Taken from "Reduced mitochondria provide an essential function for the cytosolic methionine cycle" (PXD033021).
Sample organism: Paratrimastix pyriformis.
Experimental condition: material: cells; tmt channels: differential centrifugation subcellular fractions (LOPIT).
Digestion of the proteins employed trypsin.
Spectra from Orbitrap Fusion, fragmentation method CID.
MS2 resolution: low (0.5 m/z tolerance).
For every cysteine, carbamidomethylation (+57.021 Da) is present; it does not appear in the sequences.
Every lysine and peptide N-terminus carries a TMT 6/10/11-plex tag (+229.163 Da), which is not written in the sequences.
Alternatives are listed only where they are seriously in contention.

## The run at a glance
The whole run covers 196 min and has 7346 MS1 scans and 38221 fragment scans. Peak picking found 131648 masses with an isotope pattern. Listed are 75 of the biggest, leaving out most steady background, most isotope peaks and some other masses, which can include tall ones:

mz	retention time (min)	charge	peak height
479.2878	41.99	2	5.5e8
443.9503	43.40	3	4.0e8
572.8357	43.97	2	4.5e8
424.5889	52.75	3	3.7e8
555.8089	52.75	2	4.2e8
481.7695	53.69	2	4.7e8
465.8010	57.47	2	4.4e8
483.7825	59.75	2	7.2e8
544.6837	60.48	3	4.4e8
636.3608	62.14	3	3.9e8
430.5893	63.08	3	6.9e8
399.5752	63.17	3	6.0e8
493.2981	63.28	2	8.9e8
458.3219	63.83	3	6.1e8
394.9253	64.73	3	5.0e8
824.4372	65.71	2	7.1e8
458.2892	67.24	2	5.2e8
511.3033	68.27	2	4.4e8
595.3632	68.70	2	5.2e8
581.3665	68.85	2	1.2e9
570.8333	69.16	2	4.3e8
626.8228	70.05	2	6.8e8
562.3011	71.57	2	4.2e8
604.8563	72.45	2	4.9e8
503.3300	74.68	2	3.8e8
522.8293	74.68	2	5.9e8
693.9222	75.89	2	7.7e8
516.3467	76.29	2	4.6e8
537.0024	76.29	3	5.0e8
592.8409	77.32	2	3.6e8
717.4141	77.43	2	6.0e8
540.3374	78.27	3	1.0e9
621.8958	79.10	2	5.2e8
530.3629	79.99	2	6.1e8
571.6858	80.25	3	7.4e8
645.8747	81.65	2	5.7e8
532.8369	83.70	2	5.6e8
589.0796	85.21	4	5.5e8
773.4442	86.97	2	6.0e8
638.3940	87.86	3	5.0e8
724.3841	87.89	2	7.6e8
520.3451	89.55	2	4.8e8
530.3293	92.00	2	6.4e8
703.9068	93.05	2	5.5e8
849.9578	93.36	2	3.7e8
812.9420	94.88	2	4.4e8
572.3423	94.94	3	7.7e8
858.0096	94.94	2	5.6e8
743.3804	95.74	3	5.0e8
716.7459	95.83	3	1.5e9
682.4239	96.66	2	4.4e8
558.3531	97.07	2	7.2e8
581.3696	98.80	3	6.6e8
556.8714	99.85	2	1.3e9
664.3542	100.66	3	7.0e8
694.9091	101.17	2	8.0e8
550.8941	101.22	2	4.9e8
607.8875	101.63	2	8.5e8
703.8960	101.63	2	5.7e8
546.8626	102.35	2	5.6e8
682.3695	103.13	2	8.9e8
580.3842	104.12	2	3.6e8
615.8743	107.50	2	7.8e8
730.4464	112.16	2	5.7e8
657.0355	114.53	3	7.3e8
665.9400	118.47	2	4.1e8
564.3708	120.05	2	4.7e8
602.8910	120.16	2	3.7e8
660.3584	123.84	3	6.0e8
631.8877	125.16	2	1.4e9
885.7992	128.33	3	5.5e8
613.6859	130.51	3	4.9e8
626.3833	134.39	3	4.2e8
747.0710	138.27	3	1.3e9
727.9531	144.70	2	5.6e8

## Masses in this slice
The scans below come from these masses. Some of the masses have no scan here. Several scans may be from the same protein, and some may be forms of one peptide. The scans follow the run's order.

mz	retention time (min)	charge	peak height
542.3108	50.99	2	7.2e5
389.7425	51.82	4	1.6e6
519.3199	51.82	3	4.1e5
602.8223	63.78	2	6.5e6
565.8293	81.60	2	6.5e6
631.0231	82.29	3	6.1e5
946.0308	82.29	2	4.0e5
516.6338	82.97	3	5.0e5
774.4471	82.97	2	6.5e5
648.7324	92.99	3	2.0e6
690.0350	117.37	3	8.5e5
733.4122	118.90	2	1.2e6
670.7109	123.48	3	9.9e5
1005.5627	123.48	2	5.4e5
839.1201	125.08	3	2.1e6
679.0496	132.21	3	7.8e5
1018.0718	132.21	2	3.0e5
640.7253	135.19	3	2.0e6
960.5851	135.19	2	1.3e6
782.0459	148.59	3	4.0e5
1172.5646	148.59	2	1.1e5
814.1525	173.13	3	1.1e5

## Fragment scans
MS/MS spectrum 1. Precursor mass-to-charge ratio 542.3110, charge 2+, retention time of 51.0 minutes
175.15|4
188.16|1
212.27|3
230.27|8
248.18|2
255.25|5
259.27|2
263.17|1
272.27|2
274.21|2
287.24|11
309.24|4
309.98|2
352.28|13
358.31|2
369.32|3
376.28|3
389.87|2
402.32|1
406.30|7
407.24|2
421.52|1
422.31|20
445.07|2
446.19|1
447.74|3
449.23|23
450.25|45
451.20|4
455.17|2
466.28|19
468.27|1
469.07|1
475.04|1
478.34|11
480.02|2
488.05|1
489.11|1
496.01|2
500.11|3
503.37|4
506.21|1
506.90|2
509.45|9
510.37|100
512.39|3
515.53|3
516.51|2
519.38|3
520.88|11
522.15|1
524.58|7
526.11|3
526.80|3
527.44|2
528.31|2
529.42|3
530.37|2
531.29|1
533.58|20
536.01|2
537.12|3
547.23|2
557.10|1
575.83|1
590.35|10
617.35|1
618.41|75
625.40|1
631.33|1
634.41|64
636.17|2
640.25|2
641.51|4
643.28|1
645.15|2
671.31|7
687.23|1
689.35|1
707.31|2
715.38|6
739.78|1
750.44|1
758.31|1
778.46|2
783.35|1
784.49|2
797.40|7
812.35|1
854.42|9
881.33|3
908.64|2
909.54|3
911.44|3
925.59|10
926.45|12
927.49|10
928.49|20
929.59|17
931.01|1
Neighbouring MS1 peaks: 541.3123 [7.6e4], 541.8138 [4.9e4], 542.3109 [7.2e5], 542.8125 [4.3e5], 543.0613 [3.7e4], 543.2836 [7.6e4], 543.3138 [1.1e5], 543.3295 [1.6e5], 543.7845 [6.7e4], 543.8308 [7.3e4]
ID: GYPAPPPR
Conf.: very strong, 99%
Protein: 5'-3' exoribonuclease 2 (PAPYR_5818, A0ABQ8UNX3)
Assignments:
175.15,y1
255.25,y2-17
287.24,b1
352.28,y3-17
369.32,y3
422.31,a2
449.23,y4-17
450.25,b2
451.20,b2 13C
466.28,y4
529.42,b3-18
533.58,prec-18^2
590.35,a4
618.41,b4
634.41,y6
715.38,b5
784.49,a6
797.40,y7
909.54,b7

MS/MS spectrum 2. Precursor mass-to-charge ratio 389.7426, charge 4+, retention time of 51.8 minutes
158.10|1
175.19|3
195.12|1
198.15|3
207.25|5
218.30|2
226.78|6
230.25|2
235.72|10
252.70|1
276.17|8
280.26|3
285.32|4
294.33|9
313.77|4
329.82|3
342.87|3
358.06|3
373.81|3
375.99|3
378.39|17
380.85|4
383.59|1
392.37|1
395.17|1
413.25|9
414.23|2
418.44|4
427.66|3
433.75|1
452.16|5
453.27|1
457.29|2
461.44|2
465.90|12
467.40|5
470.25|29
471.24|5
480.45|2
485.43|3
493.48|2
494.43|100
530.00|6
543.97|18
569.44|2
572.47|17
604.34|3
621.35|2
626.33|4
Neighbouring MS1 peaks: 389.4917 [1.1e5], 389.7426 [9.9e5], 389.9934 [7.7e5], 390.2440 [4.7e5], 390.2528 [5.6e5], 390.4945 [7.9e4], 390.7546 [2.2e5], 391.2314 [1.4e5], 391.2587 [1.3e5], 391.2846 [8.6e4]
ID: KPVFGVGHTR
Conf.: very strong, 99%
Protein: glutamine--fructose-6-phosphate transaminase (isomerizing) (PAPYR_7216, A0ABQ8UDD4)
Assignments:
175.19,y1
235.72,y4^2
285.32,y5^2
294.33,b1^2
313.77,y6^2
378.39,y7-18^2
413.25,y3
414.23,y3 13C
465.90,b4^2
470.25,y4
471.24,y4 13C
494.43,b5^2
543.97,b6^2
572.47,b7^2
626.33,y6

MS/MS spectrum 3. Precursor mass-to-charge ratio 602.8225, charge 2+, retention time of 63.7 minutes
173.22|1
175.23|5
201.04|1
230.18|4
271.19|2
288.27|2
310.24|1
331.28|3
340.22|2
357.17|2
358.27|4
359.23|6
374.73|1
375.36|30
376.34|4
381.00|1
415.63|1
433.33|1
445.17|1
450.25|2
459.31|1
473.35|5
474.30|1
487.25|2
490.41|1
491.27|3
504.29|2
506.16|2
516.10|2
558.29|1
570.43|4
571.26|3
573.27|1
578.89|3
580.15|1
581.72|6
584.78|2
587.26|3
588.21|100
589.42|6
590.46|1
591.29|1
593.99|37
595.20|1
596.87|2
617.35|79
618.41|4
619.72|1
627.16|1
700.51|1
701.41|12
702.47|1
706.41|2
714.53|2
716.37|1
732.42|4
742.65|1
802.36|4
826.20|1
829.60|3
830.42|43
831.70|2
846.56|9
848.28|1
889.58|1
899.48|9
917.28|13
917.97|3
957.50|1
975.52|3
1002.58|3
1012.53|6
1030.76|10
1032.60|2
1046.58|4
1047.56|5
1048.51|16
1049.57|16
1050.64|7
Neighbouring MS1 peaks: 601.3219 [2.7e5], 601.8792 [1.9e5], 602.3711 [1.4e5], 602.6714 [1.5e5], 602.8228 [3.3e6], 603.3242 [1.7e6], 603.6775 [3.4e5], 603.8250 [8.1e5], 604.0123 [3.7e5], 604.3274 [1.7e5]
ID: ENDIESLR
Conf.: very strong, 99%
Protein: Pre-mRNA-processing factor 39 (PAPYR_996, A0ABQ8UTB1)
Assignments:
175.23,y1
271.19,y2-17
331.28,a1
359.23,b1
375.36,y3
376.34,y3 13C
473.35,b2
474.30,b2 13C
570.43,b3-18
588.21,b3
593.99,prec-18^2
617.35,y5
618.41,y5 13C
701.41,b4
702.47,b4 13C
732.42,y6
802.36,a5
830.42,b5
846.56,y7
899.48,b6-18
917.28,b6
1002.58,a7
1012.53,b7-18
1030.76,b7

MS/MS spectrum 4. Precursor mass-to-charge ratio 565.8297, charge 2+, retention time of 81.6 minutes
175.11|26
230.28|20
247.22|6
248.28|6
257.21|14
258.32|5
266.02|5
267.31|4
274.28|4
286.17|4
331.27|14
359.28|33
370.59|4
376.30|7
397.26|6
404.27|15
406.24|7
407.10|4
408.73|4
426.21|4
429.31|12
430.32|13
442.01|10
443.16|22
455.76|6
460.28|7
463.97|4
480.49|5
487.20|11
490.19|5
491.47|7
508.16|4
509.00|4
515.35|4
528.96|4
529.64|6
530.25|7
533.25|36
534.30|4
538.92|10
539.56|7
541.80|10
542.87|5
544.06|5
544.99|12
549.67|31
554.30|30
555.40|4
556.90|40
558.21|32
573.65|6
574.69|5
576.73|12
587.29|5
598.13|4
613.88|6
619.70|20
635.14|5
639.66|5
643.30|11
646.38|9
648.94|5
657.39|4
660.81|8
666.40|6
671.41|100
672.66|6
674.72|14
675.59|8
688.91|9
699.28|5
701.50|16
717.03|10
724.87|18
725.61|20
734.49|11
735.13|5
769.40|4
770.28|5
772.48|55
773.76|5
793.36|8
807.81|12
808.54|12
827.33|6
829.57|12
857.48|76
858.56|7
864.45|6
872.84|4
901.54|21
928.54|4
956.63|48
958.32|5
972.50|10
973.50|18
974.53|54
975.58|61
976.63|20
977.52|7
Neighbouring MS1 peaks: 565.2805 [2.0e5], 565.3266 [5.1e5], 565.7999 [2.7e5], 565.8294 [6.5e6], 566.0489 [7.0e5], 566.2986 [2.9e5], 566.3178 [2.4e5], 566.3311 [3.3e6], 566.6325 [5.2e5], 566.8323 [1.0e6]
ID: EAGALWVR
Conf.: strong, 95%
Protein: Pre-mRNA-processing factor 39 (PAPYR_996, A0ABQ8UTB1)
Assignments:
175.11,y1
257.21,y2-17
274.28,y2
331.27,a1
359.28,b1
430.32,b2
460.28,y3
487.20,b3
556.90,prec-18^2
558.21,b4
671.41,b5
701.50,y6
772.48,y7
857.48,b6
858.56,b6 13C
928.54,a7
956.63,b7

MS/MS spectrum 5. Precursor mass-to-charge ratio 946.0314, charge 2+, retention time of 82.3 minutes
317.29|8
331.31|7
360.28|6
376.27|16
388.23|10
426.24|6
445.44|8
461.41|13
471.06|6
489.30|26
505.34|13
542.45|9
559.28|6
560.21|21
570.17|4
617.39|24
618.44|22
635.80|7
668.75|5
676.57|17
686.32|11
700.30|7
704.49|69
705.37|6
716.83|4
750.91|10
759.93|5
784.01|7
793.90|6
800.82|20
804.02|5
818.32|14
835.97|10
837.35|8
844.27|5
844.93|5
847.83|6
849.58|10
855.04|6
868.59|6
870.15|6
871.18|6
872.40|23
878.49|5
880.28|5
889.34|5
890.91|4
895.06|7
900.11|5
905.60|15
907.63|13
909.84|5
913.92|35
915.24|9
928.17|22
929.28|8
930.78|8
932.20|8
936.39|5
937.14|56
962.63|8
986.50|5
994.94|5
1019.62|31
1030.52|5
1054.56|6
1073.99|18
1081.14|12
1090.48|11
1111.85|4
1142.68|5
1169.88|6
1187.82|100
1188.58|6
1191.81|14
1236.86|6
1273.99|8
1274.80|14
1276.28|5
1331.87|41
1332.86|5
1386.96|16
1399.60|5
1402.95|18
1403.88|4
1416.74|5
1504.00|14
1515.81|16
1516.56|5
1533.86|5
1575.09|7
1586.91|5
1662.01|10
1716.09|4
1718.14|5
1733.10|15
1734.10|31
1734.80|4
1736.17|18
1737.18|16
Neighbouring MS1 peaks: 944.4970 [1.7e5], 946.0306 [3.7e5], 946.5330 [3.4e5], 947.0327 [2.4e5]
ID: SATAGSPAGGSSLLEK
Conf.: very strong, 99%
Protein: Uncharacterized protein (PAPYR_7222, A0ABQ8UKL1)
Assignments:
317.29,b1
360.28,a2
376.27,y1
388.23,b2
461.41,a3
489.30,b3
505.34,y2
542.45,b4-18
560.21,b4
617.39,b5
676.57,a6
686.32,b6-18
704.49,b6
705.37,b6 13C
818.32,y5
872.40,b8
905.60,y6
937.14,prec-18^2
962.63,y7
986.50,b10
1019.62,y8
1090.48,y9
1142.68,b12-18
1187.82,y10
1274.80,y11
1331.87,y12
1332.86,y12 13C
1386.96,b14
1402.95,y13
1403.88,y13 13C
1504.00,y14
1515.81,b15
1575.09,y15

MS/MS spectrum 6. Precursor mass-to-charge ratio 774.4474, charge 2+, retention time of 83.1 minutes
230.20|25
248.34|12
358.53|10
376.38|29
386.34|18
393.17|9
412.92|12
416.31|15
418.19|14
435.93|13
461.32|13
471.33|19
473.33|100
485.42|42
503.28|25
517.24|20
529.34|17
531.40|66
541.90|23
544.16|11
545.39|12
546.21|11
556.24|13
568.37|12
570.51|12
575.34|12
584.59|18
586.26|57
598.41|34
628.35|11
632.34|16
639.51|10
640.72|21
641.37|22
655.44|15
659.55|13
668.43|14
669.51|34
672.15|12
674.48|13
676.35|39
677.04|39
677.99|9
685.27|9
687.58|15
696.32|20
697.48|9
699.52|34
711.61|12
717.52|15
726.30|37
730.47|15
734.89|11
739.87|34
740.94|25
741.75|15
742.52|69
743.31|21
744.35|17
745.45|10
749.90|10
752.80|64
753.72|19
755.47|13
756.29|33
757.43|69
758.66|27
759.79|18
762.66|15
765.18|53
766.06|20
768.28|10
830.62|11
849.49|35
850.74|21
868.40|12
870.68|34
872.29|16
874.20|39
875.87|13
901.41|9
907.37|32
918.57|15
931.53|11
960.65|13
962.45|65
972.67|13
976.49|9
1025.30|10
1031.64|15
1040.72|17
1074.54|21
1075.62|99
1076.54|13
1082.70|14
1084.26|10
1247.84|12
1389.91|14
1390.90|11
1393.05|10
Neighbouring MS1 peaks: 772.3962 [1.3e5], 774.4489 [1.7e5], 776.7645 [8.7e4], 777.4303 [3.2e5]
ID: ASECTAILPK
Conf.: very strong, 99%
Protein: 5'-3' exoribonuclease 2 (PAPYR_5818, A0ABQ8UNX3)
Assignments:
376.38,y1
473.33,y2
517.24,b3
568.37,y3-18
586.26,y3
699.52,y4
765.18,prec-18^2
849.49,b6
962.45,b7
1031.64,y7
1075.62,b8
1076.54,b8 13C
1247.84,y9

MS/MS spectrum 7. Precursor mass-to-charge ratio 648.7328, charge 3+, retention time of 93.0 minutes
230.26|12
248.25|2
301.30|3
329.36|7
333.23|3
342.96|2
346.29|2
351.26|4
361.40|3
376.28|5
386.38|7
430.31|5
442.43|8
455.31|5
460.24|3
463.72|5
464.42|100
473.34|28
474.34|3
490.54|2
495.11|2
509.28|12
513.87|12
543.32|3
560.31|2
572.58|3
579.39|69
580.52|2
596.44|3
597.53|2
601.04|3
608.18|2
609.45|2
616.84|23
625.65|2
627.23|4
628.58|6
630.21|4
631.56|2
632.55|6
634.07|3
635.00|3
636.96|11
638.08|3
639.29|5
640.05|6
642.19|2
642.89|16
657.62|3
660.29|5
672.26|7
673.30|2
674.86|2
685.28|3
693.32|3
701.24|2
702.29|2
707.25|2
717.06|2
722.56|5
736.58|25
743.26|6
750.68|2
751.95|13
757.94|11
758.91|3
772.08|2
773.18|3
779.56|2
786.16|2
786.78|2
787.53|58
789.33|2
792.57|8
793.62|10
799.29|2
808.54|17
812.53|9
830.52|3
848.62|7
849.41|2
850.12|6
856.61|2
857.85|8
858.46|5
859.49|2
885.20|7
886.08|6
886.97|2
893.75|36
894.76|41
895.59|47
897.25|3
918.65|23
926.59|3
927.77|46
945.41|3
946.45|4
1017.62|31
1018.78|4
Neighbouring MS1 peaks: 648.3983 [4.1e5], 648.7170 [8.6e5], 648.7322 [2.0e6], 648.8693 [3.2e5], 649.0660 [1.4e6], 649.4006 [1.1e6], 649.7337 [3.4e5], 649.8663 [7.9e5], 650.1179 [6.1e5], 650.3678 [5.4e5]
ID: VITEDMVPKPK
Conf.: very strong, 99%
Protein: 5'-3' exoribonuclease 2 (PAPYR_5818, A0ABQ8UNX3)
Assignments:
301.30,a1
329.36,b1
376.28,y1
442.43,b2
464.42,y4^2
473.34,y2
474.34,y2 13C
509.28,b7^2
513.87,y5^2
579.39,y6^2
636.96,y7^2
642.89,prec-18^3
736.58,b9^2
751.95,y9^2
787.53,b5
808.54,y10^2
918.65,b6
927.77,y4
1017.62,b7
1018.78,b7 13C

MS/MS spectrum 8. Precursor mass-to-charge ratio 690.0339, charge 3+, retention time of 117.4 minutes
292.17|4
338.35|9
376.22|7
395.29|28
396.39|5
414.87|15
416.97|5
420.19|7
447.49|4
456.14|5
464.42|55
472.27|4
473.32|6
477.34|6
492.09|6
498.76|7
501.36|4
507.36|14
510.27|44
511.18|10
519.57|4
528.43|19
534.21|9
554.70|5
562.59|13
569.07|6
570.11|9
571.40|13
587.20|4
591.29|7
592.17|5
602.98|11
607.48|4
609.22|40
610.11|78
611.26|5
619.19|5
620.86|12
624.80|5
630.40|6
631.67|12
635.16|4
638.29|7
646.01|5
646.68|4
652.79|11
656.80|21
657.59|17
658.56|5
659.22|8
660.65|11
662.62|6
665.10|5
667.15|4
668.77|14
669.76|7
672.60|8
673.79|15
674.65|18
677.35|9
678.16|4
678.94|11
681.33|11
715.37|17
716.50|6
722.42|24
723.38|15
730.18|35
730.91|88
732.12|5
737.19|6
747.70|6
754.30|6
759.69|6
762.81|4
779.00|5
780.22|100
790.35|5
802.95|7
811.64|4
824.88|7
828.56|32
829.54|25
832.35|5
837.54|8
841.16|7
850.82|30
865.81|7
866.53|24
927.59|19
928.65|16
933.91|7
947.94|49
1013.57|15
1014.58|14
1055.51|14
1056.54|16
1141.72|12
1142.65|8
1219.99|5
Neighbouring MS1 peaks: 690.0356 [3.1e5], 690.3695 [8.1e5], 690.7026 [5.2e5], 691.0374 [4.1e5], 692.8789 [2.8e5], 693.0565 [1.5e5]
ID: VQEELVQYQLVDGYR
Conf.: very strong, 99%
Protein: snRNA-activating protein complex subunit 1 (PAPYR_7730, A0ABQ8UCA2)
Assignments:
338.35,y2
395.29,y3
396.39,y3 13C
464.42,b6^2
507.36,y8^2
510.27,y4
511.18,y4 13C
528.43,b7^2
571.40,y9^2
591.29,y5-18
609.22,y5
610.11,b8^2
620.86,y10^2
673.79,b9^2
677.35,y11^2
715.37,b4
716.50,b4 13C
722.42,y6
730.18,b10^2
780.22,b11^2
828.56,b5
837.54,b12^2
927.59,b6
947.94,b14^2
1013.57,y8
1055.51,b7
1141.72,y9
1142.65,y9 13C

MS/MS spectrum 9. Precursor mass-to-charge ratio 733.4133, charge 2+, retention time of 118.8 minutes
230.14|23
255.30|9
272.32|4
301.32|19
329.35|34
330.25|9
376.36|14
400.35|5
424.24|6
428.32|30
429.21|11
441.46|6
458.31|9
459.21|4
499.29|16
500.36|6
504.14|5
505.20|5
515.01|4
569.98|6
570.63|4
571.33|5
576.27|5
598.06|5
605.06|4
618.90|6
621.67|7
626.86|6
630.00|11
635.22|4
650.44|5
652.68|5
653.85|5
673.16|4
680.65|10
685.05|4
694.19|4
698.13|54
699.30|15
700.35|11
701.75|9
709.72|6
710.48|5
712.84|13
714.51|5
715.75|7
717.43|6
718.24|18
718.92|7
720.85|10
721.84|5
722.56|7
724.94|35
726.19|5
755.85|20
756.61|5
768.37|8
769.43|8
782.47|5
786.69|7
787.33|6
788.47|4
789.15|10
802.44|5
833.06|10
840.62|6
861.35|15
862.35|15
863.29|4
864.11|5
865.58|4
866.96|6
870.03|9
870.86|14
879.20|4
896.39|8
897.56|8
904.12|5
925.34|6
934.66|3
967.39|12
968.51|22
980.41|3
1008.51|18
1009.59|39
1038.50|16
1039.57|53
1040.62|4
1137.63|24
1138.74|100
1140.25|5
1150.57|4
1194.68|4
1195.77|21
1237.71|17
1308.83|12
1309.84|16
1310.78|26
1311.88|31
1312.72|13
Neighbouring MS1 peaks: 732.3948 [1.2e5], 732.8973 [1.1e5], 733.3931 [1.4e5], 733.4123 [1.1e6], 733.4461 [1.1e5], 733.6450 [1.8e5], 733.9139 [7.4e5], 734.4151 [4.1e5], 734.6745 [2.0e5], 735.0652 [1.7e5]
ID: VVAAQYFWPR
Conf.: very strong, 99%
Protein: 5'-3' exoribonuclease 2 (PAPYR_5818, A0ABQ8UNX3)
Assignments:
272.32,y2
301.32,a1
329.35,b1
400.35,a2
428.32,b2
429.21,b2 13C
458.31,y3
499.29,b3
500.36,b3 13C
698.13,b5
699.30,b5 13C
768.37,y5
861.35,b6
896.39,y6
967.39,y7
1008.51,b7
1038.50,y8
1137.63,y9
1194.68,b8

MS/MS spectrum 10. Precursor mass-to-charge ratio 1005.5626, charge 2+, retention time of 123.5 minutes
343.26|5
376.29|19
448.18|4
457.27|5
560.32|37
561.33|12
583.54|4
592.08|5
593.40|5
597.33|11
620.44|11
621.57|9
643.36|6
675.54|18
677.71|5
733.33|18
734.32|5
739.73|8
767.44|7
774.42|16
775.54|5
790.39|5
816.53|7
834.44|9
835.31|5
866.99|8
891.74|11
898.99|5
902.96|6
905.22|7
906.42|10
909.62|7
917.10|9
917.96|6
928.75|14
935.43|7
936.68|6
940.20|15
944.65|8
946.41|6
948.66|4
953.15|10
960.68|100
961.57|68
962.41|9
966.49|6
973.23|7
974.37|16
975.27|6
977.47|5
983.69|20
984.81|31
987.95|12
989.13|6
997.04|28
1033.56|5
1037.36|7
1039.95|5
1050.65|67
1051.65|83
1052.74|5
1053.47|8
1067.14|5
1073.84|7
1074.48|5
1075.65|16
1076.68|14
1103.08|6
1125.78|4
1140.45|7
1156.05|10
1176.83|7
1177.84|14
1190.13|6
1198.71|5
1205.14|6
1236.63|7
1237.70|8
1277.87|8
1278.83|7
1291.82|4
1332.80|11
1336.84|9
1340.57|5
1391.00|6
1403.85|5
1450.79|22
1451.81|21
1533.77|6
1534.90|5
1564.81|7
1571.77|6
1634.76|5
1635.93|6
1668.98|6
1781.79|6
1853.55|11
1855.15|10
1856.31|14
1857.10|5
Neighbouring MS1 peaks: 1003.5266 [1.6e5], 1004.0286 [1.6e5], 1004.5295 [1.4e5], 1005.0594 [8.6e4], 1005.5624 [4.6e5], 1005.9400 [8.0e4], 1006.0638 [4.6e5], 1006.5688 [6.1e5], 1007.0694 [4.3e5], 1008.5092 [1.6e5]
ID: LGGYLTTN(deam)GEVDLAK
Conf.: very strong, 99%
Protein: 5'-3' exoribonuclease 2 (PAPYR_5818, A0ABQ8UNX3)
Assignments:
343.26,b1
376.29,y1
457.27,b3
560.32,y3
561.33,y3 13C
620.44,b4
675.54,y4
733.33,b5
734.32,b5 13C
774.42,y5
775.54,y5 13C
816.53,b6-18
834.44,b6
835.31,b6 13C
935.43,b7
960.68,y7
961.57,y7 13C
1033.56,b8-17
1050.65,b8
1075.65,y8
1176.83,y9
1236.63,b10
1277.87,y10
1278.83,y10 13C
1391.00,y11
1450.79,b12
1451.81,b12 13C
1634.76,b14
1635.93,b14 13C

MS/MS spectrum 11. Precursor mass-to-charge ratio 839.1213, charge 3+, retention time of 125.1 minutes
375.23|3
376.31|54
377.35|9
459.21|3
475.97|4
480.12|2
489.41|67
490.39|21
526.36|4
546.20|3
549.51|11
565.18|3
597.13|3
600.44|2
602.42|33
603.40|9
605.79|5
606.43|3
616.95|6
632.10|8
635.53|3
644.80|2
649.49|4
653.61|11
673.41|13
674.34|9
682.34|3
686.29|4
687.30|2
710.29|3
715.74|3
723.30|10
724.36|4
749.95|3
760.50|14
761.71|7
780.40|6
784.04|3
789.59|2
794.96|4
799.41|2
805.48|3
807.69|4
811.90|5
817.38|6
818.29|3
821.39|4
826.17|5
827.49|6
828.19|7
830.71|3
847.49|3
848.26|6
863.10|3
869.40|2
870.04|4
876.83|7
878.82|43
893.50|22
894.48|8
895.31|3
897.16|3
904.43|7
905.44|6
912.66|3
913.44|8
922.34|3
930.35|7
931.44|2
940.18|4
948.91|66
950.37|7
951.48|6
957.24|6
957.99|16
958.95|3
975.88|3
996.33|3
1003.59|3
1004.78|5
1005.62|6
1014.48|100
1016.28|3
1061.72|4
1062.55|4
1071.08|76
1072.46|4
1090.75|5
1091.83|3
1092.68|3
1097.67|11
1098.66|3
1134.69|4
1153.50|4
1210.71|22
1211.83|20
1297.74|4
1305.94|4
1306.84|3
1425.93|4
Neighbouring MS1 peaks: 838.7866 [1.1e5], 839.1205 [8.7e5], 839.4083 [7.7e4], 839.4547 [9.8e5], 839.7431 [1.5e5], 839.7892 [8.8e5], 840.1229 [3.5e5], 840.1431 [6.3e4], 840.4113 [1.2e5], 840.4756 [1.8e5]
ID: GYDSAGIGFISQDQSSAIIK
Conf.: very strong, 99%
Protein: glutamine--fructose-6-phosphate transaminase (isomerizing) (PAPYR_7216, A0ABQ8UDD4)
Assignments:
376.31,y1
377.35,y1 13C
489.41,y2
490.39,y2 13C
549.51,b9^2
602.42,y3
603.40,y3 13C
653.61,y10^2
673.41,y4
723.30,b5
724.36,b5 13C
760.50,y5
780.40,b6
847.49,y6
878.82,b15^2
893.50,b7
894.48,b7 13C
897.16,y15^2
1014.48,b18^2
1090.75,y8
1091.83,y8 13C
1097.67,b9
1098.66,b9 13C
1210.71,b10
1211.83,b10 13C
1297.74,b11

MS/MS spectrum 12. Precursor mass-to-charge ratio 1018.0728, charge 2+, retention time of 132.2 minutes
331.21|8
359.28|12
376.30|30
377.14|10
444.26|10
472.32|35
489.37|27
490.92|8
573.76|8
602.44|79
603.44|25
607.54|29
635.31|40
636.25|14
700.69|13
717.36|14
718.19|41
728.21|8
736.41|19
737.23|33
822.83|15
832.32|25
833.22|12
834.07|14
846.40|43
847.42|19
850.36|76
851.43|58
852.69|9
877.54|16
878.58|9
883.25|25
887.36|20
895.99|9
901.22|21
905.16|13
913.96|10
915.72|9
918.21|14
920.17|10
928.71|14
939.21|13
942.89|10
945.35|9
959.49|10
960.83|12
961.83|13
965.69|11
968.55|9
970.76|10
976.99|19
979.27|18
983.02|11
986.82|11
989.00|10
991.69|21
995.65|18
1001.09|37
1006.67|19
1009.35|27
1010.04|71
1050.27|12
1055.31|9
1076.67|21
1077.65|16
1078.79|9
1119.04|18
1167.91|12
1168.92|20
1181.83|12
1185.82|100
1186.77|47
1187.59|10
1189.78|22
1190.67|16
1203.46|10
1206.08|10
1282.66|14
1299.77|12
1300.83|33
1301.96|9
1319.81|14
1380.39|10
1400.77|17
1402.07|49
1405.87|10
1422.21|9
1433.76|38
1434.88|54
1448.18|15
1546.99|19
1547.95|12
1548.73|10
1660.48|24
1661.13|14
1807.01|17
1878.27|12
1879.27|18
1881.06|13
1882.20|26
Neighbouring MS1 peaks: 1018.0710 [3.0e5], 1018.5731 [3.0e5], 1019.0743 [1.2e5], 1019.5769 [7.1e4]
ID: ELYTNPEIEDILK
Conf.: very strong, 99%
Protein: Uncharacterized protein (PAPYR_7222, A0ABQ8UKL1)
Assignments:
331.21,a1
359.28,b1
376.30,y1
377.14,y1 13C
444.26,a2
472.32,b2
489.37,y2
602.44,y3
603.44,y3 13C
607.54,a3
635.31,b3
636.25,b3 13C
717.36,y4
736.41,b4
832.32,b5-18
833.22,b5-18 13C
846.40,y5
847.42,y5 13C
850.36,b5
959.49,y6
1009.35,prec-18^2
1010.04,prec-17^2
1076.67,b7
1077.65,b7 13C
1185.82,y8
1186.77,y8 13C
1189.78,b8
1190.67,b8 13C
1299.77,y9
1400.77,y10
1433.76,b10

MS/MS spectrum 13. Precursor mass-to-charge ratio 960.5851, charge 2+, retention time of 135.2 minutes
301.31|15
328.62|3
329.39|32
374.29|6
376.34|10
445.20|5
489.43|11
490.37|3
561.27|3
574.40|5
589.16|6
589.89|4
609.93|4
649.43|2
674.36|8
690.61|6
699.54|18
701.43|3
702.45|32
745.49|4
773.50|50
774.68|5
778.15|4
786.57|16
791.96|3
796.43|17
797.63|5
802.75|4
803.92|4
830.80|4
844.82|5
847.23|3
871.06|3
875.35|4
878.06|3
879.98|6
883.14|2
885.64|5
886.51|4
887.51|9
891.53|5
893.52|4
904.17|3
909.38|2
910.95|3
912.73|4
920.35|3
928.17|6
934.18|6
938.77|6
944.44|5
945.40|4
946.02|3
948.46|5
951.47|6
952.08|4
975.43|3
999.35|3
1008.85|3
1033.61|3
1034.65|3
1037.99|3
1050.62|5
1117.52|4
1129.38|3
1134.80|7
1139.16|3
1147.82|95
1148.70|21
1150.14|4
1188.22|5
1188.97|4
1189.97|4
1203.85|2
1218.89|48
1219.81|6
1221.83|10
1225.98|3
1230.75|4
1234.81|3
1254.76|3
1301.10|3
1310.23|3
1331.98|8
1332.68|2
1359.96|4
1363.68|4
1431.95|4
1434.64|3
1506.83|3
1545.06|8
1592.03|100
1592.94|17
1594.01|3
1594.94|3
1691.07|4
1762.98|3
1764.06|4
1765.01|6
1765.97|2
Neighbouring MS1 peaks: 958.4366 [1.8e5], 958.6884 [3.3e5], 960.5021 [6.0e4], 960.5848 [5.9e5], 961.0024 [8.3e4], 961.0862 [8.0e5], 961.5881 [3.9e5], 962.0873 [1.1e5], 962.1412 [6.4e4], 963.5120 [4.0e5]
ID: VPYIAPYTSPLLK
Conf.: very strong, 99%
Protein: glutamine--fructose-6-phosphate transaminase (isomerizing) (PAPYR_7216, A0ABQ8UDD4)
Assignments:
301.31,a1
329.39,b1
376.34,y1
489.43,y2
490.37,y2 13C
699.54,y4
702.45,b4
745.49,a5
773.50,b5
774.68,b5 13C
786.57,y5
796.43,y12^2
887.51,y6
1050.62,y7
1134.80,b8
1147.82,y8
1148.70,y8 13C
1203.85,b9-18
1218.89,y9
1219.81,y9 13C
1221.83,b9
1331.98,y10
1431.95,b11
1545.06,b12
1592.03,y12
1592.94,y12 13C

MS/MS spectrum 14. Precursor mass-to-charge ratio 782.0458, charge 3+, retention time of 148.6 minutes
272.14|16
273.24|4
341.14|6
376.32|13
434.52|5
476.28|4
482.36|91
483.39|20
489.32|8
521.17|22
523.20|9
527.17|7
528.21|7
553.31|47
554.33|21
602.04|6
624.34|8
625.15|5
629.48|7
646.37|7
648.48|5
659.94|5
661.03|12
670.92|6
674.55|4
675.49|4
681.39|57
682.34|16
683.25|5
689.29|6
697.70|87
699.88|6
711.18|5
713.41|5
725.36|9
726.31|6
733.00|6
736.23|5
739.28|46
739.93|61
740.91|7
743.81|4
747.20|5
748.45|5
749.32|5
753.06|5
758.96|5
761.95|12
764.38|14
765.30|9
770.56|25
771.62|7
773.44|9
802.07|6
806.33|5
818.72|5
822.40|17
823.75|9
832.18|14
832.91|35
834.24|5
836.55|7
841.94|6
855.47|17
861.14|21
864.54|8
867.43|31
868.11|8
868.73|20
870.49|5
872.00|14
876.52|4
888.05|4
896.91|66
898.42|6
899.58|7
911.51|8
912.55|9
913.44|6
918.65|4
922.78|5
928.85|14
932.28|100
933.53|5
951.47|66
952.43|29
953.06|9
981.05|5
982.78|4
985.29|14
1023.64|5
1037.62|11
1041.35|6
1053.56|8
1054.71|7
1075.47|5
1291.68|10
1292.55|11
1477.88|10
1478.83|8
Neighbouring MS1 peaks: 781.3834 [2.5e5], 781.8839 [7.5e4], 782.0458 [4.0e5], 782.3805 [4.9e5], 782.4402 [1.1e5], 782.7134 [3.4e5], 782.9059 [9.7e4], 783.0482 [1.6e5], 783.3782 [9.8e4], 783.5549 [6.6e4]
ID: CMPGFEPDQWWGAAPLPR
Conf.: very strong, 99%
Protein: 5'-3' exoribonuclease 2 (PAPYR_5818, A0ABQ8UNX3)
Assignments:
272.14,y2
341.14,y7^2
482.36,y4
483.39,y4 13C
521.17,b2
527.17,y9^2
553.31,y5
554.33,y5 13C
624.34,y6
646.37,b9^2
681.39,y7
682.34,y7 13C
697.70,y12^2
739.28,b10^2
761.95,y13^2
822.40,b5
832.18,b11^2
861.14,b12^2
867.43,y8
912.55,y16^2
932.28,b14^2
951.47,b6
952.43,b6 13C
1053.56,y9
1291.68,b9

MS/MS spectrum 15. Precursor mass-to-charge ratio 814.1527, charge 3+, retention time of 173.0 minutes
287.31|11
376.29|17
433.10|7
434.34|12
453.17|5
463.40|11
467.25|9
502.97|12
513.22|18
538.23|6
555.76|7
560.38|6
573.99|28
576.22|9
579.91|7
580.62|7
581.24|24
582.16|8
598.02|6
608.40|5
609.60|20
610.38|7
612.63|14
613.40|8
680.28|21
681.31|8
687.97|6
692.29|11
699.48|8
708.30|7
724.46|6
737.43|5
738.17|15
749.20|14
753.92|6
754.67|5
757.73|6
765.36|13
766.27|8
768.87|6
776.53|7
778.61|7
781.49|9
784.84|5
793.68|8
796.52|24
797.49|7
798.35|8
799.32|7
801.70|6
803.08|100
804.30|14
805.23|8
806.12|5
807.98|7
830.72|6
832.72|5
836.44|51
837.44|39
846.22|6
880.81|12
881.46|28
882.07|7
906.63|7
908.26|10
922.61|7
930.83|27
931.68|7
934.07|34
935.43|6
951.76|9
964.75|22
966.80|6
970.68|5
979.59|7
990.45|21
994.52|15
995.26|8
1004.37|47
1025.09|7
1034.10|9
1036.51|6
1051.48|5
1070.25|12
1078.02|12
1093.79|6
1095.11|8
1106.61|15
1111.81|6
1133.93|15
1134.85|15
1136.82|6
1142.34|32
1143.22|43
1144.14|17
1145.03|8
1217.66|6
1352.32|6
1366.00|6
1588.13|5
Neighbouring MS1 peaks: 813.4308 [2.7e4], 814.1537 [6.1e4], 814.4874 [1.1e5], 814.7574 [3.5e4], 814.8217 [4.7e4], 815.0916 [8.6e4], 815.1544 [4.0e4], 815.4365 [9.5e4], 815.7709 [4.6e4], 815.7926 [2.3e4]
ID: GFFVGVPAAAALVSAALRPIAGR
Conf.: very strong, 99%
Protein: Mercury methyltransferase HgcAB (PAPYR_7512, A0ABQ8UI74)
Assignments:
467.25,b7^2
513.22,y5
555.76,y11^2
573.99,b10^2
581.24,b3
582.16,b3 13C
609.60,b11^2
612.63,y12^2
680.28,b4
681.31,b4 13C
737.43,b5
765.36,y7-17
766.27,y7-17 13C
803.08,y17^2
836.44,b6
881.46,y19^2
930.83,y20^2
964.75,b18^2
994.52,y10-17
1004.37,y21^2 or b8
1078.02,y22^2
1133.93,b22^2
1217.66,b11

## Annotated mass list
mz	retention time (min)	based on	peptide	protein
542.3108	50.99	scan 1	GYPAPPPR	5'-3' exoribonuclease 2 (A0ABQ8UNX3)
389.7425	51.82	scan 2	KPVFGVGHTR	glutamine--fructose-6-phosphate transaminase (isomerizing) (A0ABQ8UDD4)
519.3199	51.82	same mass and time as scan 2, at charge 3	KPVFGVGHTR	glutamine--fructose-6-phosphate transaminase (isomerizing) (A0ABQ8UDD4)
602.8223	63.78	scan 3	ENDIESLR	Pre-mRNA-processing factor 39 (A0ABQ8UTB1)
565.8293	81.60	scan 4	EAGALWVR	Pre-mRNA-processing factor 39 (A0ABQ8UTB1)
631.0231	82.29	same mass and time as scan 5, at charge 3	SATAGSPAGGSSLLEK	Uncharacterized protein (A0ABQ8UKL1)
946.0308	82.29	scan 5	SATAGSPAGGSSLLEK	Uncharacterized protein (A0ABQ8UKL1)
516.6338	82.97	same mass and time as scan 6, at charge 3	ASECTAILPK	5'-3' exoribonuclease 2 (A0ABQ8UNX3)
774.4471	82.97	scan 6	ASECTAILPK	5'-3' exoribonuclease 2 (A0ABQ8UNX3)
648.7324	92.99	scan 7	VITEDMVPKPK	5'-3' exoribonuclease 2 (A0ABQ8UNX3)
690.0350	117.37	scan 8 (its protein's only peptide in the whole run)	VQEELVQYQLVDGYR	snRNA-activating protein complex subunit 1 (A0ABQ8UCA2) (rests on one peptide)
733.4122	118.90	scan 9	VVAAQYFWPR	5'-3' exoribonuclease 2 (A0ABQ8UNX3)
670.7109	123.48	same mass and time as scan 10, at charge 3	LGGYLTTN(deam)GEVDLAK	5'-3' exoribonuclease 2 (A0ABQ8UNX3)
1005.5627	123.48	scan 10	LGGYLTTN(deam)GEVDLAK	5'-3' exoribonuclease 2 (A0ABQ8UNX3)
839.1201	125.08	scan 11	GYDSAGIGFISQDQSSAIIK	glutamine--fructose-6-phosphate transaminase (isomerizing) (A0ABQ8UDD4)
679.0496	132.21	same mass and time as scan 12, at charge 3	ELYTNPEIEDILK	Uncharacterized protein (A0ABQ8UKL1)
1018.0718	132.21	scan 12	ELYTNPEIEDILK	Uncharacterized protein (A0ABQ8UKL1)
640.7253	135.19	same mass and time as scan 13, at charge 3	VPYIAPYTSPLLK	glutamine--fructose-6-phosphate transaminase (isomerizing) (A0ABQ8UDD4)
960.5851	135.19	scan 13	VPYIAPYTSPLLK	glutamine--fructose-6-phosphate transaminase (isomerizing) (A0ABQ8UDD4)
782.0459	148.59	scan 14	CMPGFEPDQWWGAAPLPR	5'-3' exoribonuclease 2 (A0ABQ8UNX3)
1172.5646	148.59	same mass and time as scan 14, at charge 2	CMPGFEPDQWWGAAPLPR	5'-3' exoribonuclease 2 (A0ABQ8UNX3)
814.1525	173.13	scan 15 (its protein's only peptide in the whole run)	GFFVGVPAAAALVSAALRPIAGR	Mercury methyltransferase HgcAB (A0ABQ8UI74) (rests on one peptide)

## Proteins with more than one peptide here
- Scans 1, 6, 7, 9, 10 and 14: 6 peptides of 5'-3' exoribonuclease 2 (PAPYR_5818, A0ABQ8UNX3). These scans cover residues 175-185, 306-315, 406-420, 1049-1066, 1116-1125 and 1351-1358 of its 1527 residues.
- Scans 2, 11 and 13: 3 peptides of glutamine--fructose-6-phosphate transaminase (isomerizing) (PAPYR_7216, A0ABQ8UDD4). These scans cover residues 28-47, 72-81 and 581-593 of its 625 residues.
- Scans 3 and 4: 2 peptides of Pre-mRNA-processing factor 39 (PAPYR_996, A0ABQ8UTB1). These scans cover residues 103-110 and 237-244 of its 331 residues.
- Scans 5 and 12: 2 peptides of Uncharacterized protein (PAPYR_7222, A0ABQ8UKL1). These scans cover residues 88-100 and 184-199 of its 1125 residues.